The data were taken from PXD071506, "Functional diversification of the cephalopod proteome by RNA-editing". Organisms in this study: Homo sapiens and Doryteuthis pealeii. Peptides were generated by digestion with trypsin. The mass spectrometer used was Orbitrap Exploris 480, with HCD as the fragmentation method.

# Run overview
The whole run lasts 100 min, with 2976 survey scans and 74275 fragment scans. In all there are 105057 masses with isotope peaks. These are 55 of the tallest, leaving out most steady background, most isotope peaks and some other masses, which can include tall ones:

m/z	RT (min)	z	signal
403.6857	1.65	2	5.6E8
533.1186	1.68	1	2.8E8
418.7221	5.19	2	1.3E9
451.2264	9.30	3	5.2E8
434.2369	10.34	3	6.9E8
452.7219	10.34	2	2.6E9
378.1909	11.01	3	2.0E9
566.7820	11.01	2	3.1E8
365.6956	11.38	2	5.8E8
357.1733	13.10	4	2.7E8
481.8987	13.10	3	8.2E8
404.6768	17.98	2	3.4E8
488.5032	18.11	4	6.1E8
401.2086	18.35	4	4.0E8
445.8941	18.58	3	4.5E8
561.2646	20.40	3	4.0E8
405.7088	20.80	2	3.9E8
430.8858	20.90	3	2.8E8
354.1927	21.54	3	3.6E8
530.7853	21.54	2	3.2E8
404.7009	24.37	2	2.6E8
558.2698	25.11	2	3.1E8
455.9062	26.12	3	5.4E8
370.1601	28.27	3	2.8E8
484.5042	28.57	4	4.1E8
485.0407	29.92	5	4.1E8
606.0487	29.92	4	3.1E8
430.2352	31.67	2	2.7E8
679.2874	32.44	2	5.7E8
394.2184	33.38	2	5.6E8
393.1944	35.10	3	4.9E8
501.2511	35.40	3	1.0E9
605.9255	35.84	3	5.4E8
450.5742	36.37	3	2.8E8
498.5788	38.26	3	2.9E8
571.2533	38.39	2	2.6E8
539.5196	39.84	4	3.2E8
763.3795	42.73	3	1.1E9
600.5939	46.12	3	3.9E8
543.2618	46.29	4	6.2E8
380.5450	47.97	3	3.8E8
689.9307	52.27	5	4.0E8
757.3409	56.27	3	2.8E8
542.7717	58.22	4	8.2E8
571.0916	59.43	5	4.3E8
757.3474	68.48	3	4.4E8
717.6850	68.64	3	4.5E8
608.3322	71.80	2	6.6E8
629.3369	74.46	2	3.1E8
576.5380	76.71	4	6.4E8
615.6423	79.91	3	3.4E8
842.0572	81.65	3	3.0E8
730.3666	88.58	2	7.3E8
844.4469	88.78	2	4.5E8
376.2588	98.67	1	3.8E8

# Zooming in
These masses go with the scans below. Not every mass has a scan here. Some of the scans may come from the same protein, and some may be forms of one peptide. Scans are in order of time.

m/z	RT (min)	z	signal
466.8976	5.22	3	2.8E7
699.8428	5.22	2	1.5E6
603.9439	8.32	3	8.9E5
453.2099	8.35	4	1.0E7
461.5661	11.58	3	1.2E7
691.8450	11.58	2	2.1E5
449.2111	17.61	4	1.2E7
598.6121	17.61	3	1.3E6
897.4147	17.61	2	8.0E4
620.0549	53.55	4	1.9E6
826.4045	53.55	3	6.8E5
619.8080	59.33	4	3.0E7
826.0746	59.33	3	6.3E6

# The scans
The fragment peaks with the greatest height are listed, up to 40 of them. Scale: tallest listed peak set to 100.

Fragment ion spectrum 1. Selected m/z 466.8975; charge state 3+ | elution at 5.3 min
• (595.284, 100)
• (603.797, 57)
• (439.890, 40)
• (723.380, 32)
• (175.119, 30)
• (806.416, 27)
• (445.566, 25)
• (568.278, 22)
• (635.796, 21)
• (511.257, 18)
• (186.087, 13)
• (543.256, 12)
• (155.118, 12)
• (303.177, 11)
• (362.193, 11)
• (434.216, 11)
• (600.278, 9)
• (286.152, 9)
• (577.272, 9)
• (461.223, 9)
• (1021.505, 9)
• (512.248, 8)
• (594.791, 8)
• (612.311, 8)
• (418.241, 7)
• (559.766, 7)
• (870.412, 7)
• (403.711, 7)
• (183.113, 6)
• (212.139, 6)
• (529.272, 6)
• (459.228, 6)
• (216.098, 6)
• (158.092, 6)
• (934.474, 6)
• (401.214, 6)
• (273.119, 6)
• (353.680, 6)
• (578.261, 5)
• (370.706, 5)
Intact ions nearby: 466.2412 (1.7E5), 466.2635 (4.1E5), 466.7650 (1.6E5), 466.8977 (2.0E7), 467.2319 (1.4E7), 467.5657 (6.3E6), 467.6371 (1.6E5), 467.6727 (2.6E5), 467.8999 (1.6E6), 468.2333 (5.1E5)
Ranked matches:
  KANSQM(+15.99)KEYQR, probability 99%
Peaks accounted for: 158.092 is y(1)-NH3; 175.119 is y(1); 183.113 is b(2)-NH3; 186.087 is int. AN; 216.098 is int. SQ; 273.119 is int. ANS; 286.152 is y(2)-NH3; 303.177 is y(2); 353.680 is y(5)-NH3++; 362.193 is y(5)++; 401.214 is b(4); 445.566 is prec-CH4SO+++; 461.223 is prec-NH3+++; 511.257 is b(5)-H2O; 512.248 is b(5)-NH3; 529.272 is b(5); 543.256 is y(8)++; 568.278 is y(9)-CH4SO++; 577.272 is y(4)-H2O; 578.261 is y(4)-NH3; 595.284 is y(4); 600.278 is y(9)++; 603.797 is y(10)-CH4SO++; 612.311 is b(6)-CH4SO; 635.796 is y(10)++; 723.380 is y(5); 806.416 is y(6)-CH4SO; 870.412 is y(6); 934.474 is y(7)-CH4SO; 1021.505 is y(8)-CH4SO

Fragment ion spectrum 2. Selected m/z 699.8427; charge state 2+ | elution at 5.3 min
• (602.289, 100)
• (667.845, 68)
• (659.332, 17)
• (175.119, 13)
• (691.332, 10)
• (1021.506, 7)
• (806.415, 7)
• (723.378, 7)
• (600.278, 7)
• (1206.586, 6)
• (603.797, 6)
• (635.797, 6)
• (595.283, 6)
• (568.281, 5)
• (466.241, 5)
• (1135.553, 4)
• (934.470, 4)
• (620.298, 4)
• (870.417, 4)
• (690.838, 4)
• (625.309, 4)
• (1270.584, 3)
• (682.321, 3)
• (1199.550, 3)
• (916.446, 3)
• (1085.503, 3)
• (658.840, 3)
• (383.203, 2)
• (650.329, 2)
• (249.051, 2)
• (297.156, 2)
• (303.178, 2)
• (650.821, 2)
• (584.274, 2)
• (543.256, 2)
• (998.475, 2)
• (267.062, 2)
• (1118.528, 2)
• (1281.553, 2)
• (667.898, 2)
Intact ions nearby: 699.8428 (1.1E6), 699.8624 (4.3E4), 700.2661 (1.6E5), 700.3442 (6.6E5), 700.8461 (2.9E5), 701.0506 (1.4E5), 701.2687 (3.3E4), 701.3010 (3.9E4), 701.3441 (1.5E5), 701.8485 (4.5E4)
Same neutral mass as scan 1, in a different charge state and at about the same time. Shared peaks include that scan's y(1), y(2), y(4), y(5), y(6), y(8)++, y(9)++ and y(10)++.
Ranked matches:
  KANSQM(+15.99)KEYQR, probability 99%
Peaks accounted for: 175.119 is y(1); 297.156 is b(3)-NH3; 303.178 is y(2); 383.203 is b(4)-H2O; 466.241 is y(3); 543.256 is y(8)++; 568.281 is y(9)-CH4SO++; 595.283 is y(4); 600.278 is y(9)++; 603.797 is y(10)-CH4SO++; 635.797 is y(10)++; 667.845 is prec-CH4SO++; 690.838 is prec-H2O++; 691.332 is prec-NH3++; 723.378 is y(5); 806.415 is y(6)-CH4SO; 870.417 is y(6); 934.470 is y(7)-CH4SO; 998.475 is y(7); 1021.506 is y(8)-CH4SO; 1085.503 is y(8); 1135.553 is y(9)-CH4SO; 1199.550 is y(9); 1206.586 is y(10)-CH4SO; 1270.584 is y(10)

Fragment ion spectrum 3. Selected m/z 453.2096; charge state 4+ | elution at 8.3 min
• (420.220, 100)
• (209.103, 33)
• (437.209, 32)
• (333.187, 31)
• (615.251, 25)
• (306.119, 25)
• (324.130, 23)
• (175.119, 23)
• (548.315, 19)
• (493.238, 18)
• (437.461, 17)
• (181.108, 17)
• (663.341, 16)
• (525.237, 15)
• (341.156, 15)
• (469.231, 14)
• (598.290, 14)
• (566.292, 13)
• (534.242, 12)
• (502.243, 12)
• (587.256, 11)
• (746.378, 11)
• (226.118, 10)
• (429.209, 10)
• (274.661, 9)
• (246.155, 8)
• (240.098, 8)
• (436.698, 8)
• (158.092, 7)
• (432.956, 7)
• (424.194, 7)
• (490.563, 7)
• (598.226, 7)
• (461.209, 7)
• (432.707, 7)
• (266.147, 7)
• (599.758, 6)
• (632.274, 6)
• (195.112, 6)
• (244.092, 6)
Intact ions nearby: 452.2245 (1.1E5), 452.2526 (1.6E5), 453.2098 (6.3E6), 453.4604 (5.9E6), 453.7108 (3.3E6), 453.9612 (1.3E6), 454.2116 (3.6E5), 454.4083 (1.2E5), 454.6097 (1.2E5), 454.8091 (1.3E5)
Ranked matches:
  HADQYKEQM(+15.99)DKSSAR, probability 99%
Peaks accounted for: 158.092 is y(1)-NH3; 175.119 is y(1); 181.108 is a(2); 209.103 is b(2); 244.092 is int. DQ; 246.155 is y(2); 266.147 is y(5)-NH3++; 274.661 is y(5)++; 306.119 is b(3)-H2O; 324.130 is b(3); 333.187 is y(3); 420.220 is y(4); 436.698 is b(7)++; 437.209 is prec-CH4SO++++; 437.461 is prec-CH4SO++++ iso1; 461.209 is y(8)-NH3++; 502.243 is y(9)-CH4SO++; 525.237 is y(9)-H2O++; 534.242 is y(9)++; 548.315 is y(5); 566.292 is y(10)-CH4SO++; 587.256 is a(5); 598.226 is b(5)-NH3; 598.290 is y(10)++; 615.251 is b(5); 663.341 is y(6); 746.378 is y(7)-CH4SO

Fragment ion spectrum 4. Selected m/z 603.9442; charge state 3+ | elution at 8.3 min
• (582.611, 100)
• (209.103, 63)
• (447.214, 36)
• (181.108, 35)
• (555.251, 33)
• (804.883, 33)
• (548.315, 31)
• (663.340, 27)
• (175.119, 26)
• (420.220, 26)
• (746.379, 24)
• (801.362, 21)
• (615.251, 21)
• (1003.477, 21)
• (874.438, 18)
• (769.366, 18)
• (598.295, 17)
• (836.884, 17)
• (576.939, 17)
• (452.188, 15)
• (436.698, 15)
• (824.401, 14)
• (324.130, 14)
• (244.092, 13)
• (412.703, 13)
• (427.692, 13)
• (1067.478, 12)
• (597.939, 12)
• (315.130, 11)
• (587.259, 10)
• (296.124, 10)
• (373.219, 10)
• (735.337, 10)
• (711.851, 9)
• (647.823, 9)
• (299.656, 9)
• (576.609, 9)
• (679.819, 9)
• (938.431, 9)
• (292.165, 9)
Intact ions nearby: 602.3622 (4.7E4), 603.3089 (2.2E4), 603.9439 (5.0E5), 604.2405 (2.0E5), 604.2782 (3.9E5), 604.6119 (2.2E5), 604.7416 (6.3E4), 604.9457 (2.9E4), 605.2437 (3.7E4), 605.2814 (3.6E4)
The same neutral mass as scan 3, in a different charge state and at about the same time. Recurring here: that scan's b(3), b(5), b(7)++, y(1), y(4), y(5), y(6) and y(10)++.
Ranked matches:
  HADQYKEQM(+15.99)DKSSAR, probability 99%
Peaks accounted for: 175.119 is y(1); 181.108 is a(2); 209.103 is b(2); 244.092 is int. DQ; 292.165 is int. YK; 315.130 is int. ADQ; 324.130 is b(3); 420.220 is y(4); 427.692 is b(7)-H2O++; 436.698 is b(7)++; 452.188 is b(4); 548.315 is y(5); 582.611 is prec-CH4SO+++; 587.259 is a(5); 597.939 is prec-H2O+++; 598.295 is y(10)++; 615.251 is b(5); 647.823 is y(11)-CH4SO++; 663.340 is y(6); 679.819 is y(11)++; 735.337 is y(12)-NH3++; 746.379 is y(7)-CH4SO; 769.366 is y(13)-CH4SO++; 801.362 is y(13)++; 804.883 is y(14)-CH4SO++; 836.884 is y(14)++; 874.438 is y(8)-CH4SO; 938.431 is y(8); 1003.477 is y(9)-CH4SO; 1067.478 is y(9)

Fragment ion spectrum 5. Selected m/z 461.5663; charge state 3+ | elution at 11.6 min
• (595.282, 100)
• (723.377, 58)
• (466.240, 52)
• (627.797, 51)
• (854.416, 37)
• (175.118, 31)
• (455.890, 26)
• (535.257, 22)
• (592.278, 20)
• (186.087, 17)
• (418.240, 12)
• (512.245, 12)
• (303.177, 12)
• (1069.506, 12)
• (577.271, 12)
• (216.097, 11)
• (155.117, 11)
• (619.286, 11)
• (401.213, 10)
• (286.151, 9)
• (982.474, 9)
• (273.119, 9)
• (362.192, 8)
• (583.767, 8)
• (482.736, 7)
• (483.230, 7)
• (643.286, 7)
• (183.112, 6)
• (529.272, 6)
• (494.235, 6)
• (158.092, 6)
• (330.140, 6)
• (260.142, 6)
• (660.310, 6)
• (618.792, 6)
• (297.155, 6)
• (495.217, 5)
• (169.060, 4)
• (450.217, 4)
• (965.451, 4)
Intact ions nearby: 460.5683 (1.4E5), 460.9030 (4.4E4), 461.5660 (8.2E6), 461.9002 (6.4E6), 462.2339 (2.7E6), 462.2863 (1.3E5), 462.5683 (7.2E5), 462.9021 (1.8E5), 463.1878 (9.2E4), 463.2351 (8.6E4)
Compared with scan 1, this peptide measures about 15.99 Da lighter. Shared peaks include that scan's b(4), b(5), y(1), y(2), y(4), y(5) and y(5)++. Moved by the same mass, divided by the ion's charge: scan 1's y(6) to 854.416, y(8)++ to 535.257, y(9)++ to 592.278, y(10)++ to 627.797.
Ranked matches:
  KANSQMKEYQR, probability 99%
Peaks accounted for: 158.092 is y(1)-NH3; 175.118 is y(1); 183.112 is b(2)-NH3; 186.087 is int. AN; 216.097 is int. SQ; 260.142 is int. MK; 273.119 is int. ANS; 286.151 is y(2)-NH3; 297.155 is b(3)-NH3; 303.177 is y(2); 330.140 is int. NSQ; 362.192 is y(5)++; 401.213 is b(4); 455.890 is prec-NH3+++; 466.240 is y(3); 482.736 is y(7)-H2O++; 483.230 is y(7)-NH3++; 512.245 is b(5)-NH3; 529.272 is b(5); 535.257 is y(8)++; 577.271 is y(4)-H2O; 583.767 is y(9)-NH3++; 592.278 is y(9)++; 595.282 is y(4); 618.792 is y(10)-H2O++; 619.286 is y(10)-NH3++; 627.797 is y(10)++; 643.286 is b(6)-NH3; 660.310 is b(6); 723.377 is y(5); 854.416 is y(6); 965.451 is y(7)-NH3; 982.474 is y(7); 1069.506 is y(8)

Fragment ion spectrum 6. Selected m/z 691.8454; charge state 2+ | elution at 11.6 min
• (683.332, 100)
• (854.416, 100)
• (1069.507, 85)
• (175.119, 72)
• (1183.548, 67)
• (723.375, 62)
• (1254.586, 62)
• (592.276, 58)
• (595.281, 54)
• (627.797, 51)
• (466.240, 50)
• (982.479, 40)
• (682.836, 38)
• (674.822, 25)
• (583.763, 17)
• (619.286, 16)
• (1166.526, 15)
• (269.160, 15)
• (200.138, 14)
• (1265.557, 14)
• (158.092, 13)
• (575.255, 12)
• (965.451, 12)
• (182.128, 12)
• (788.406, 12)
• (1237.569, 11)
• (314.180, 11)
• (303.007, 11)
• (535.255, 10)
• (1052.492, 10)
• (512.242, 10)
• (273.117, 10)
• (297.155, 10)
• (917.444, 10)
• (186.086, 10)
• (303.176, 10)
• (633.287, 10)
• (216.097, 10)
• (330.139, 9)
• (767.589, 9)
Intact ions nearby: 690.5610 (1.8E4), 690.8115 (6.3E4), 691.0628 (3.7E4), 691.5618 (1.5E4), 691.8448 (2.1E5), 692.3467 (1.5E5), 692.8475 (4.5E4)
The same neutral mass as scan 5, in a different charge state and at about the same time. Shared peaks include scan 5's y(4), y(5), y(6), y(7), y(8), y(8)++, y(9)++ and y(10)++.
Ranked matches:
  KANSQMKEYQR, probability 99%
Peaks accounted for: 158.092 is y(1)-NH3; 175.119 is y(1); 182.128 is b(2)-H2O; 186.086 is int. AN; 200.138 is b(2); 216.097 is int. SQ; 273.117 is int. ANS; 297.155 is b(3)-NH3; 303.176 is y(2); 314.180 is b(3); 330.139 is int. NSQ; 466.240 is y(3); 512.242 is b(5)-NH3; 535.255 is y(8)++; 583.763 is y(9)-NH3++; 592.276 is y(9)++; 595.281 is y(4); 619.286 is y(10)-NH3++; 627.797 is y(10)++; 682.836 is prec-H2O++; 683.332 is prec-NH3++; 723.375 is y(5); 788.406 is b(7); 854.416 is y(6); 917.444 is b(8); 965.451 is y(7)-NH3; 982.479 is y(7); 1069.507 is y(8); 1166.526 is y(9)-NH3; 1183.548 is y(9); 1237.569 is y(10)-NH3; 1254.586 is y(10)

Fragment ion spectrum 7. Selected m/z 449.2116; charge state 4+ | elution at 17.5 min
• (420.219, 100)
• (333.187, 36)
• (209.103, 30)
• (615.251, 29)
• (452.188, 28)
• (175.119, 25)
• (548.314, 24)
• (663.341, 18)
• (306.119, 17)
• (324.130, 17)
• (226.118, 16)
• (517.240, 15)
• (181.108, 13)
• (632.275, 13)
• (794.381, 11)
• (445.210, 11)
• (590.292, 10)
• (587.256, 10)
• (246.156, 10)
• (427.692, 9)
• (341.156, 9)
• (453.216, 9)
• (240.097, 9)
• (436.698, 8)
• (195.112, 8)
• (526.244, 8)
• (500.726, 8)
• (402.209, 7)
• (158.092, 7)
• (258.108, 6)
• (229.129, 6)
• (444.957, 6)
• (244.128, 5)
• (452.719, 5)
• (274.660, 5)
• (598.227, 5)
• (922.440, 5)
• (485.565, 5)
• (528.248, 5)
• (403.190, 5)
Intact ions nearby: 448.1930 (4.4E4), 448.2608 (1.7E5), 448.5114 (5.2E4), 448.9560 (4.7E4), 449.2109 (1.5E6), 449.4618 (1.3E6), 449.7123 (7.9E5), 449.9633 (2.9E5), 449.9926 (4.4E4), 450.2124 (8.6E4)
Against scan 3, this peptide measures about 15.99 Da lighter. Recurring here: that scan's b(7)++, y(1), y(2), y(3), y(4), y(5), y(5)++ and y(6). Moved by the same mass, divided by the ion's charge: scan 3's y(9)++ to 526.244, y(10)++ to 590.292.
Ranked matches:
  HADQYKEQMDKSSAR, probability 99%
Peaks accounted for: 158.092 is y(1)-NH3; 175.119 is y(1); 181.108 is a(2); 209.103 is b(2); 229.129 is y(2)-NH3; 240.097 is int. EQ-H2O; 244.128 is int. DK; 246.156 is y(2); 258.108 is int. EQ; 274.660 is y(5)++; 306.119 is b(3)-H2O; 324.130 is b(3); 333.187 is y(3); 402.209 is y(4)-H2O; 403.190 is y(4)-NH3; 420.219 is y(4); 427.692 is b(7)-H2O++; 436.698 is b(7)++; 444.957 is prec-NH3++++; 445.210 is prec-NH3++++ iso1; 452.188 is b(4); 452.719 is y(8)-H2O++; 500.726 is b(8)++; 517.240 is y(9)-H2O++; 526.244 is y(9)++; 548.314 is y(5); 587.256 is a(5); 590.292 is y(10)++; 598.227 is b(5)-NH3; 615.251 is b(5); 663.341 is y(6); 794.381 is y(7); 922.440 is y(8)

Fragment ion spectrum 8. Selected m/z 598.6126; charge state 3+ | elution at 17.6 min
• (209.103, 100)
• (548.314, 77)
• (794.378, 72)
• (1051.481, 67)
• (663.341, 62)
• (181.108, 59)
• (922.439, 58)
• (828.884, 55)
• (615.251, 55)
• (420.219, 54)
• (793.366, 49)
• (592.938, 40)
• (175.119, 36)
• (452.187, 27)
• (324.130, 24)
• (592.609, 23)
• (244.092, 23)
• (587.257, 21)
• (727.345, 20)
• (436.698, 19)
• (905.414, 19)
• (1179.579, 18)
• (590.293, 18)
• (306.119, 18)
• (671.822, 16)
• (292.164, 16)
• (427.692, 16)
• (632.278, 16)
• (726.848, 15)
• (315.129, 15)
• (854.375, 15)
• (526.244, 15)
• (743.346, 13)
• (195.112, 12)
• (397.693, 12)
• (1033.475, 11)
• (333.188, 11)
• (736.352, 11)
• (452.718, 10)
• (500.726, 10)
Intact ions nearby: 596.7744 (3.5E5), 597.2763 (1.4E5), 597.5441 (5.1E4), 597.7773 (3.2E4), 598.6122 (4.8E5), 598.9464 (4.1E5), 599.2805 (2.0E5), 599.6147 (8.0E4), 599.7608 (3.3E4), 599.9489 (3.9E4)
The same neutral mass as scan 7, in a different charge state and at about the same time. Shared peaks include scan 7's y(3), y(4), y(5), y(6), y(7), y(8), y(9)++ and y(10)++.
Ranked matches:
  HADQYKEQMDKSSAR, probability 99%
Peaks accounted for: 175.119 is y(1); 181.108 is a(2); 209.103 is b(2); 244.092 is int. DQ; 292.164 is int. YK; 306.119 is b(3)-H2O; 315.129 is int. ADQ; 324.130 is b(3); 333.188 is y(3); 397.693 is y(7)++; 420.219 is y(4); 427.692 is b(7)-H2O++; 436.698 is b(7)++; 452.187 is b(4); 452.718 is y(8)-H2O++; 500.726 is b(8)++; 526.244 is y(9)++; 548.314 is y(5); 587.257 is a(5); 590.293 is y(10)++; 592.609 is prec-H2O+++; 592.938 is prec-NH3+++; 615.251 is b(5); 663.341 is y(6); 671.822 is y(11)++; 726.848 is y(12)-H2O++; 727.345 is y(12)-NH3++; 743.346 is b(6); 793.366 is y(13)++; 794.378 is y(7); 828.884 is y(14)++; 854.375 is b(7)-H2O; 905.414 is y(8)-NH3; 922.439 is y(8); 1033.475 is y(9)-H2O; 1051.481 is y(9); 1179.579 is y(10)

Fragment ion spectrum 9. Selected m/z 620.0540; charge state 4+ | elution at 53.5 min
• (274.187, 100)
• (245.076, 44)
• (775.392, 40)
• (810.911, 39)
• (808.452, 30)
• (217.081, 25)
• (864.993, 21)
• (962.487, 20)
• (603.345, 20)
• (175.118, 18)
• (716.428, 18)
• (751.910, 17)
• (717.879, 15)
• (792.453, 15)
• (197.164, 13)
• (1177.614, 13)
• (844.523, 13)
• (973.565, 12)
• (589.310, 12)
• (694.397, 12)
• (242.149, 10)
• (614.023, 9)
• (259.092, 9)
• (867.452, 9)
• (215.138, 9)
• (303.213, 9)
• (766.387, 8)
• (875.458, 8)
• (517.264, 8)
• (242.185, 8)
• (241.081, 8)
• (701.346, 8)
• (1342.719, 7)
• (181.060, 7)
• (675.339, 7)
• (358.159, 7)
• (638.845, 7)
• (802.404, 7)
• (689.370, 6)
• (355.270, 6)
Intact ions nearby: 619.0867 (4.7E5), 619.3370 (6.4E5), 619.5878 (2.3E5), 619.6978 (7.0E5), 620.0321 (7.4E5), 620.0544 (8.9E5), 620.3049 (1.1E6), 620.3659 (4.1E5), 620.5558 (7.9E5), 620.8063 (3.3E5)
Ranked matches:
  DELQEEIAN(+0.98)GTVSKSSLNEEKR, probability 99%
Peaks accounted for: 175.118 is y(1); 217.081 is a(2); 241.081 is int. EE-H2O; 242.149 is int. LQ; 245.076 is b(2); 259.092 is int. EE; 303.213 is y(2); 358.159 is b(3); 517.264 is y(14)+++; 589.310 is y(10)++; 638.845 is y(11)++; 675.339 is y(5); 689.370 is y(12)++; 717.879 is y(13)++; 766.387 is y(14)-H2O++; 775.392 is y(14)++; 802.404 is y(15)-NH3++; 810.911 is y(15)++; 867.452 is y(16)++; 875.458 is y(7); 962.487 is y(8); 1177.614 is y(10)

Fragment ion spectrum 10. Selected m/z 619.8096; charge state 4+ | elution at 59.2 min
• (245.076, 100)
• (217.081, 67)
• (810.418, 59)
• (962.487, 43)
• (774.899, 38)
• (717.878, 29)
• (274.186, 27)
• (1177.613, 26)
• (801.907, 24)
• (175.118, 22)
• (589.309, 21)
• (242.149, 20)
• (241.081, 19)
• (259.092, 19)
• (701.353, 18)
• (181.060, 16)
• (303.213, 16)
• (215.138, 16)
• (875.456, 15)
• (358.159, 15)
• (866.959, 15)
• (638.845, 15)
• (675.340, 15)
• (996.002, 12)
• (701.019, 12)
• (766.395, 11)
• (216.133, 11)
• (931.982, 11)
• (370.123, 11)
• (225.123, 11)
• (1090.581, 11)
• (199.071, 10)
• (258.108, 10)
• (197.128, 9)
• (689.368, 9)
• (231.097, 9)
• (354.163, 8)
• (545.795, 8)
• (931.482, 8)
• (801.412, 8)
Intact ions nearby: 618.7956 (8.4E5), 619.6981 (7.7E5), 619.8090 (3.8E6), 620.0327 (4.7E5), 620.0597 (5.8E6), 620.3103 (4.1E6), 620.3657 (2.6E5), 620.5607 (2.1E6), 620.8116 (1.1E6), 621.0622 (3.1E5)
Compared with scan 9, this peptide measures about 0.98 Da lighter. Shared peaks include scan 9's y(5), y(7), y(8), y(10), y(10)++, y(11)++, y(12)++ and y(13)++. Moved by the same mass, divided by the ion's charge: scan 9's y(14)++ to 774.899, y(15)++ to 810.418, y(16)++ to 866.959.
Ranked matches:
  DELQEEIANGTVSKSSLNEEKR, probability 99%
Peaks accounted for: 175.118 is y(1); 216.133 is int. SK; 217.081 is a(2); 231.097 is int. EE-CO; 241.081 is int. EE-H2O; 242.149 is int. LQ; 245.076 is b(2); 258.108 is int. QE; 259.092 is int. EE; 303.213 is y(2); 358.159 is b(3); 545.795 is y(9)++; 589.309 is y(10)++; 638.845 is y(11)++; 675.340 is y(5); 689.368 is y(12)++; 717.878 is y(13)++; 774.899 is y(14)++; 801.412 is y(15)-H2O++; 801.907 is y(15)-NH3++; 810.418 is y(15)++; 866.959 is y(16)++; 875.456 is y(7); 931.482 is y(17)++; 931.982 is y(17)++ iso1; 962.487 is y(8); 996.002 is y(18)++; 1090.581 is y(9); 1177.613 is y(10)

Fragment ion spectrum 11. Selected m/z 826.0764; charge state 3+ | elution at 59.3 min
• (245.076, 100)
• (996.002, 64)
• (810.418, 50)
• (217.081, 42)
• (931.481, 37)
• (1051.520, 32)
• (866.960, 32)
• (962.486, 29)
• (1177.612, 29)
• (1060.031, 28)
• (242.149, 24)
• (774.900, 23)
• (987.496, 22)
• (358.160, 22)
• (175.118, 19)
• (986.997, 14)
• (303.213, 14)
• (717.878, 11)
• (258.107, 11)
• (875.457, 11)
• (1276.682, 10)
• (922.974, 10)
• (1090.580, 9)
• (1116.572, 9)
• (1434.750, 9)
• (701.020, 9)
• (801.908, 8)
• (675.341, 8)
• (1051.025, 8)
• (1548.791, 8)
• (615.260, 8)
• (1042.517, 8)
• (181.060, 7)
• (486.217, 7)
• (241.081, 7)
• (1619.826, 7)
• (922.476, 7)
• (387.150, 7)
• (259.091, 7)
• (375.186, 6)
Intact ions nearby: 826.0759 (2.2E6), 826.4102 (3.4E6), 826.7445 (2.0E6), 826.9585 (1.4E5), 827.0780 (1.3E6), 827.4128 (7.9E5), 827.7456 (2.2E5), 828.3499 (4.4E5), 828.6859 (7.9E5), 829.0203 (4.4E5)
Same neutral mass as scan 10, at another charge and at about the same time. Recurring here: scan 10's y(9), y(10), y(13)++, y(14)++, y(15)++, y(16)++, y(17)++ and y(18)++.
Ranked matches:
  DELQEEIANGTVSKSSLNEEKR, probability 99%
Peaks accounted for: 175.118 is y(1); 217.081 is a(2); 241.081 is int. EE-H2O; 242.149 is int. LQ; 245.076 is b(2); 258.107 is int. QE; 259.091 is int. EE; 303.213 is y(2); 358.160 is b(3); 387.150 is int. QEE; 486.217 is b(4); 615.260 is b(5); 675.341 is y(5); 717.878 is y(13)++; 774.900 is y(14)++; 801.908 is y(15)-NH3++; 810.418 is y(15)++; 866.960 is y(16)++; 875.457 is y(7); 922.476 is y(17)-H2O++; 922.974 is y(17)-NH3++; 931.481 is y(17)++; 962.486 is y(8); 986.997 is y(18)-H2O++; 987.496 is y(18)-NH3++; 996.002 is y(18)++; 1051.025 is y(19)-H2O++; 1051.520 is y(19)-NH3++; 1060.031 is y(19)++; 1090.580 is y(9); 1116.572 is y(20)++; 1177.612 is y(10); 1276.682 is y(11); 1434.750 is y(13); 1548.791 is y(14); 1619.826 is y(15)

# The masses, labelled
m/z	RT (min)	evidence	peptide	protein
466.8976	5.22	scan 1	KANSQM(+15.99)KEYQR	Non-muscle myosin II heavy chain (Q8SWQ7)
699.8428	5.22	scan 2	KANSQM(+15.99)KEYQR	Non-muscle myosin II heavy chain (Q8SWQ7)
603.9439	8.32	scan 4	HADQYKEQM(+15.99)DKSSAR	Non-muscle myosin II heavy chain (Q8SWQ7)
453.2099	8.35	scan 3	HADQYKEQM(+15.99)DKSSAR	Non-muscle myosin II heavy chain (Q8SWQ7)
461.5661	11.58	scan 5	KANSQMKEYQR	Non-muscle myosin II heavy chain (Q8SWQ7)
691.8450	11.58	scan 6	KANSQMKEYQR	Non-muscle myosin II heavy chain (Q8SWQ7)
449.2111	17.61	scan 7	HADQYKEQMDKSSAR	Non-muscle myosin II heavy chain (Q8SWQ7)
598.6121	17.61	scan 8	HADQYKEQMDKSSAR	Non-muscle myosin II heavy chain (Q8SWQ7)
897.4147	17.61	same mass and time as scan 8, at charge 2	HADQYKEQMDKSSAR	Non-muscle myosin II heavy chain (Q8SWQ7)
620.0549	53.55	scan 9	DELQEEIAN(+0.98)GTVSKSSLNEEKR	Non-muscle myosin II heavy chain (Q8SWQ7)
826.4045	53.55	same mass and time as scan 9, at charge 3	DELQEEIAN(+0.98)GTVSKSSLNEEKR	Non-muscle myosin II heavy chain (Q8SWQ7)
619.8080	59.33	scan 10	DELQEEIANGTVSKSSLNEEKR	Non-muscle myosin II heavy chain (Q8SWQ7)
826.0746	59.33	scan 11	DELQEEIANGTVSKSSLNEEKR	Non-muscle myosin II heavy chain (Q8SWQ7)

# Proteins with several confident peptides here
- Scans 1, 2, 3, 4, 5, 6, 7, 8, 9, 10 and 11: 3 peptides of Non-muscle myosin II heavy chain (Q8SWQ7, Doryteuthis pealeii). These scans cover residues 1650-1660, 1712-1733 and 1865-1879 of its 1964 residues.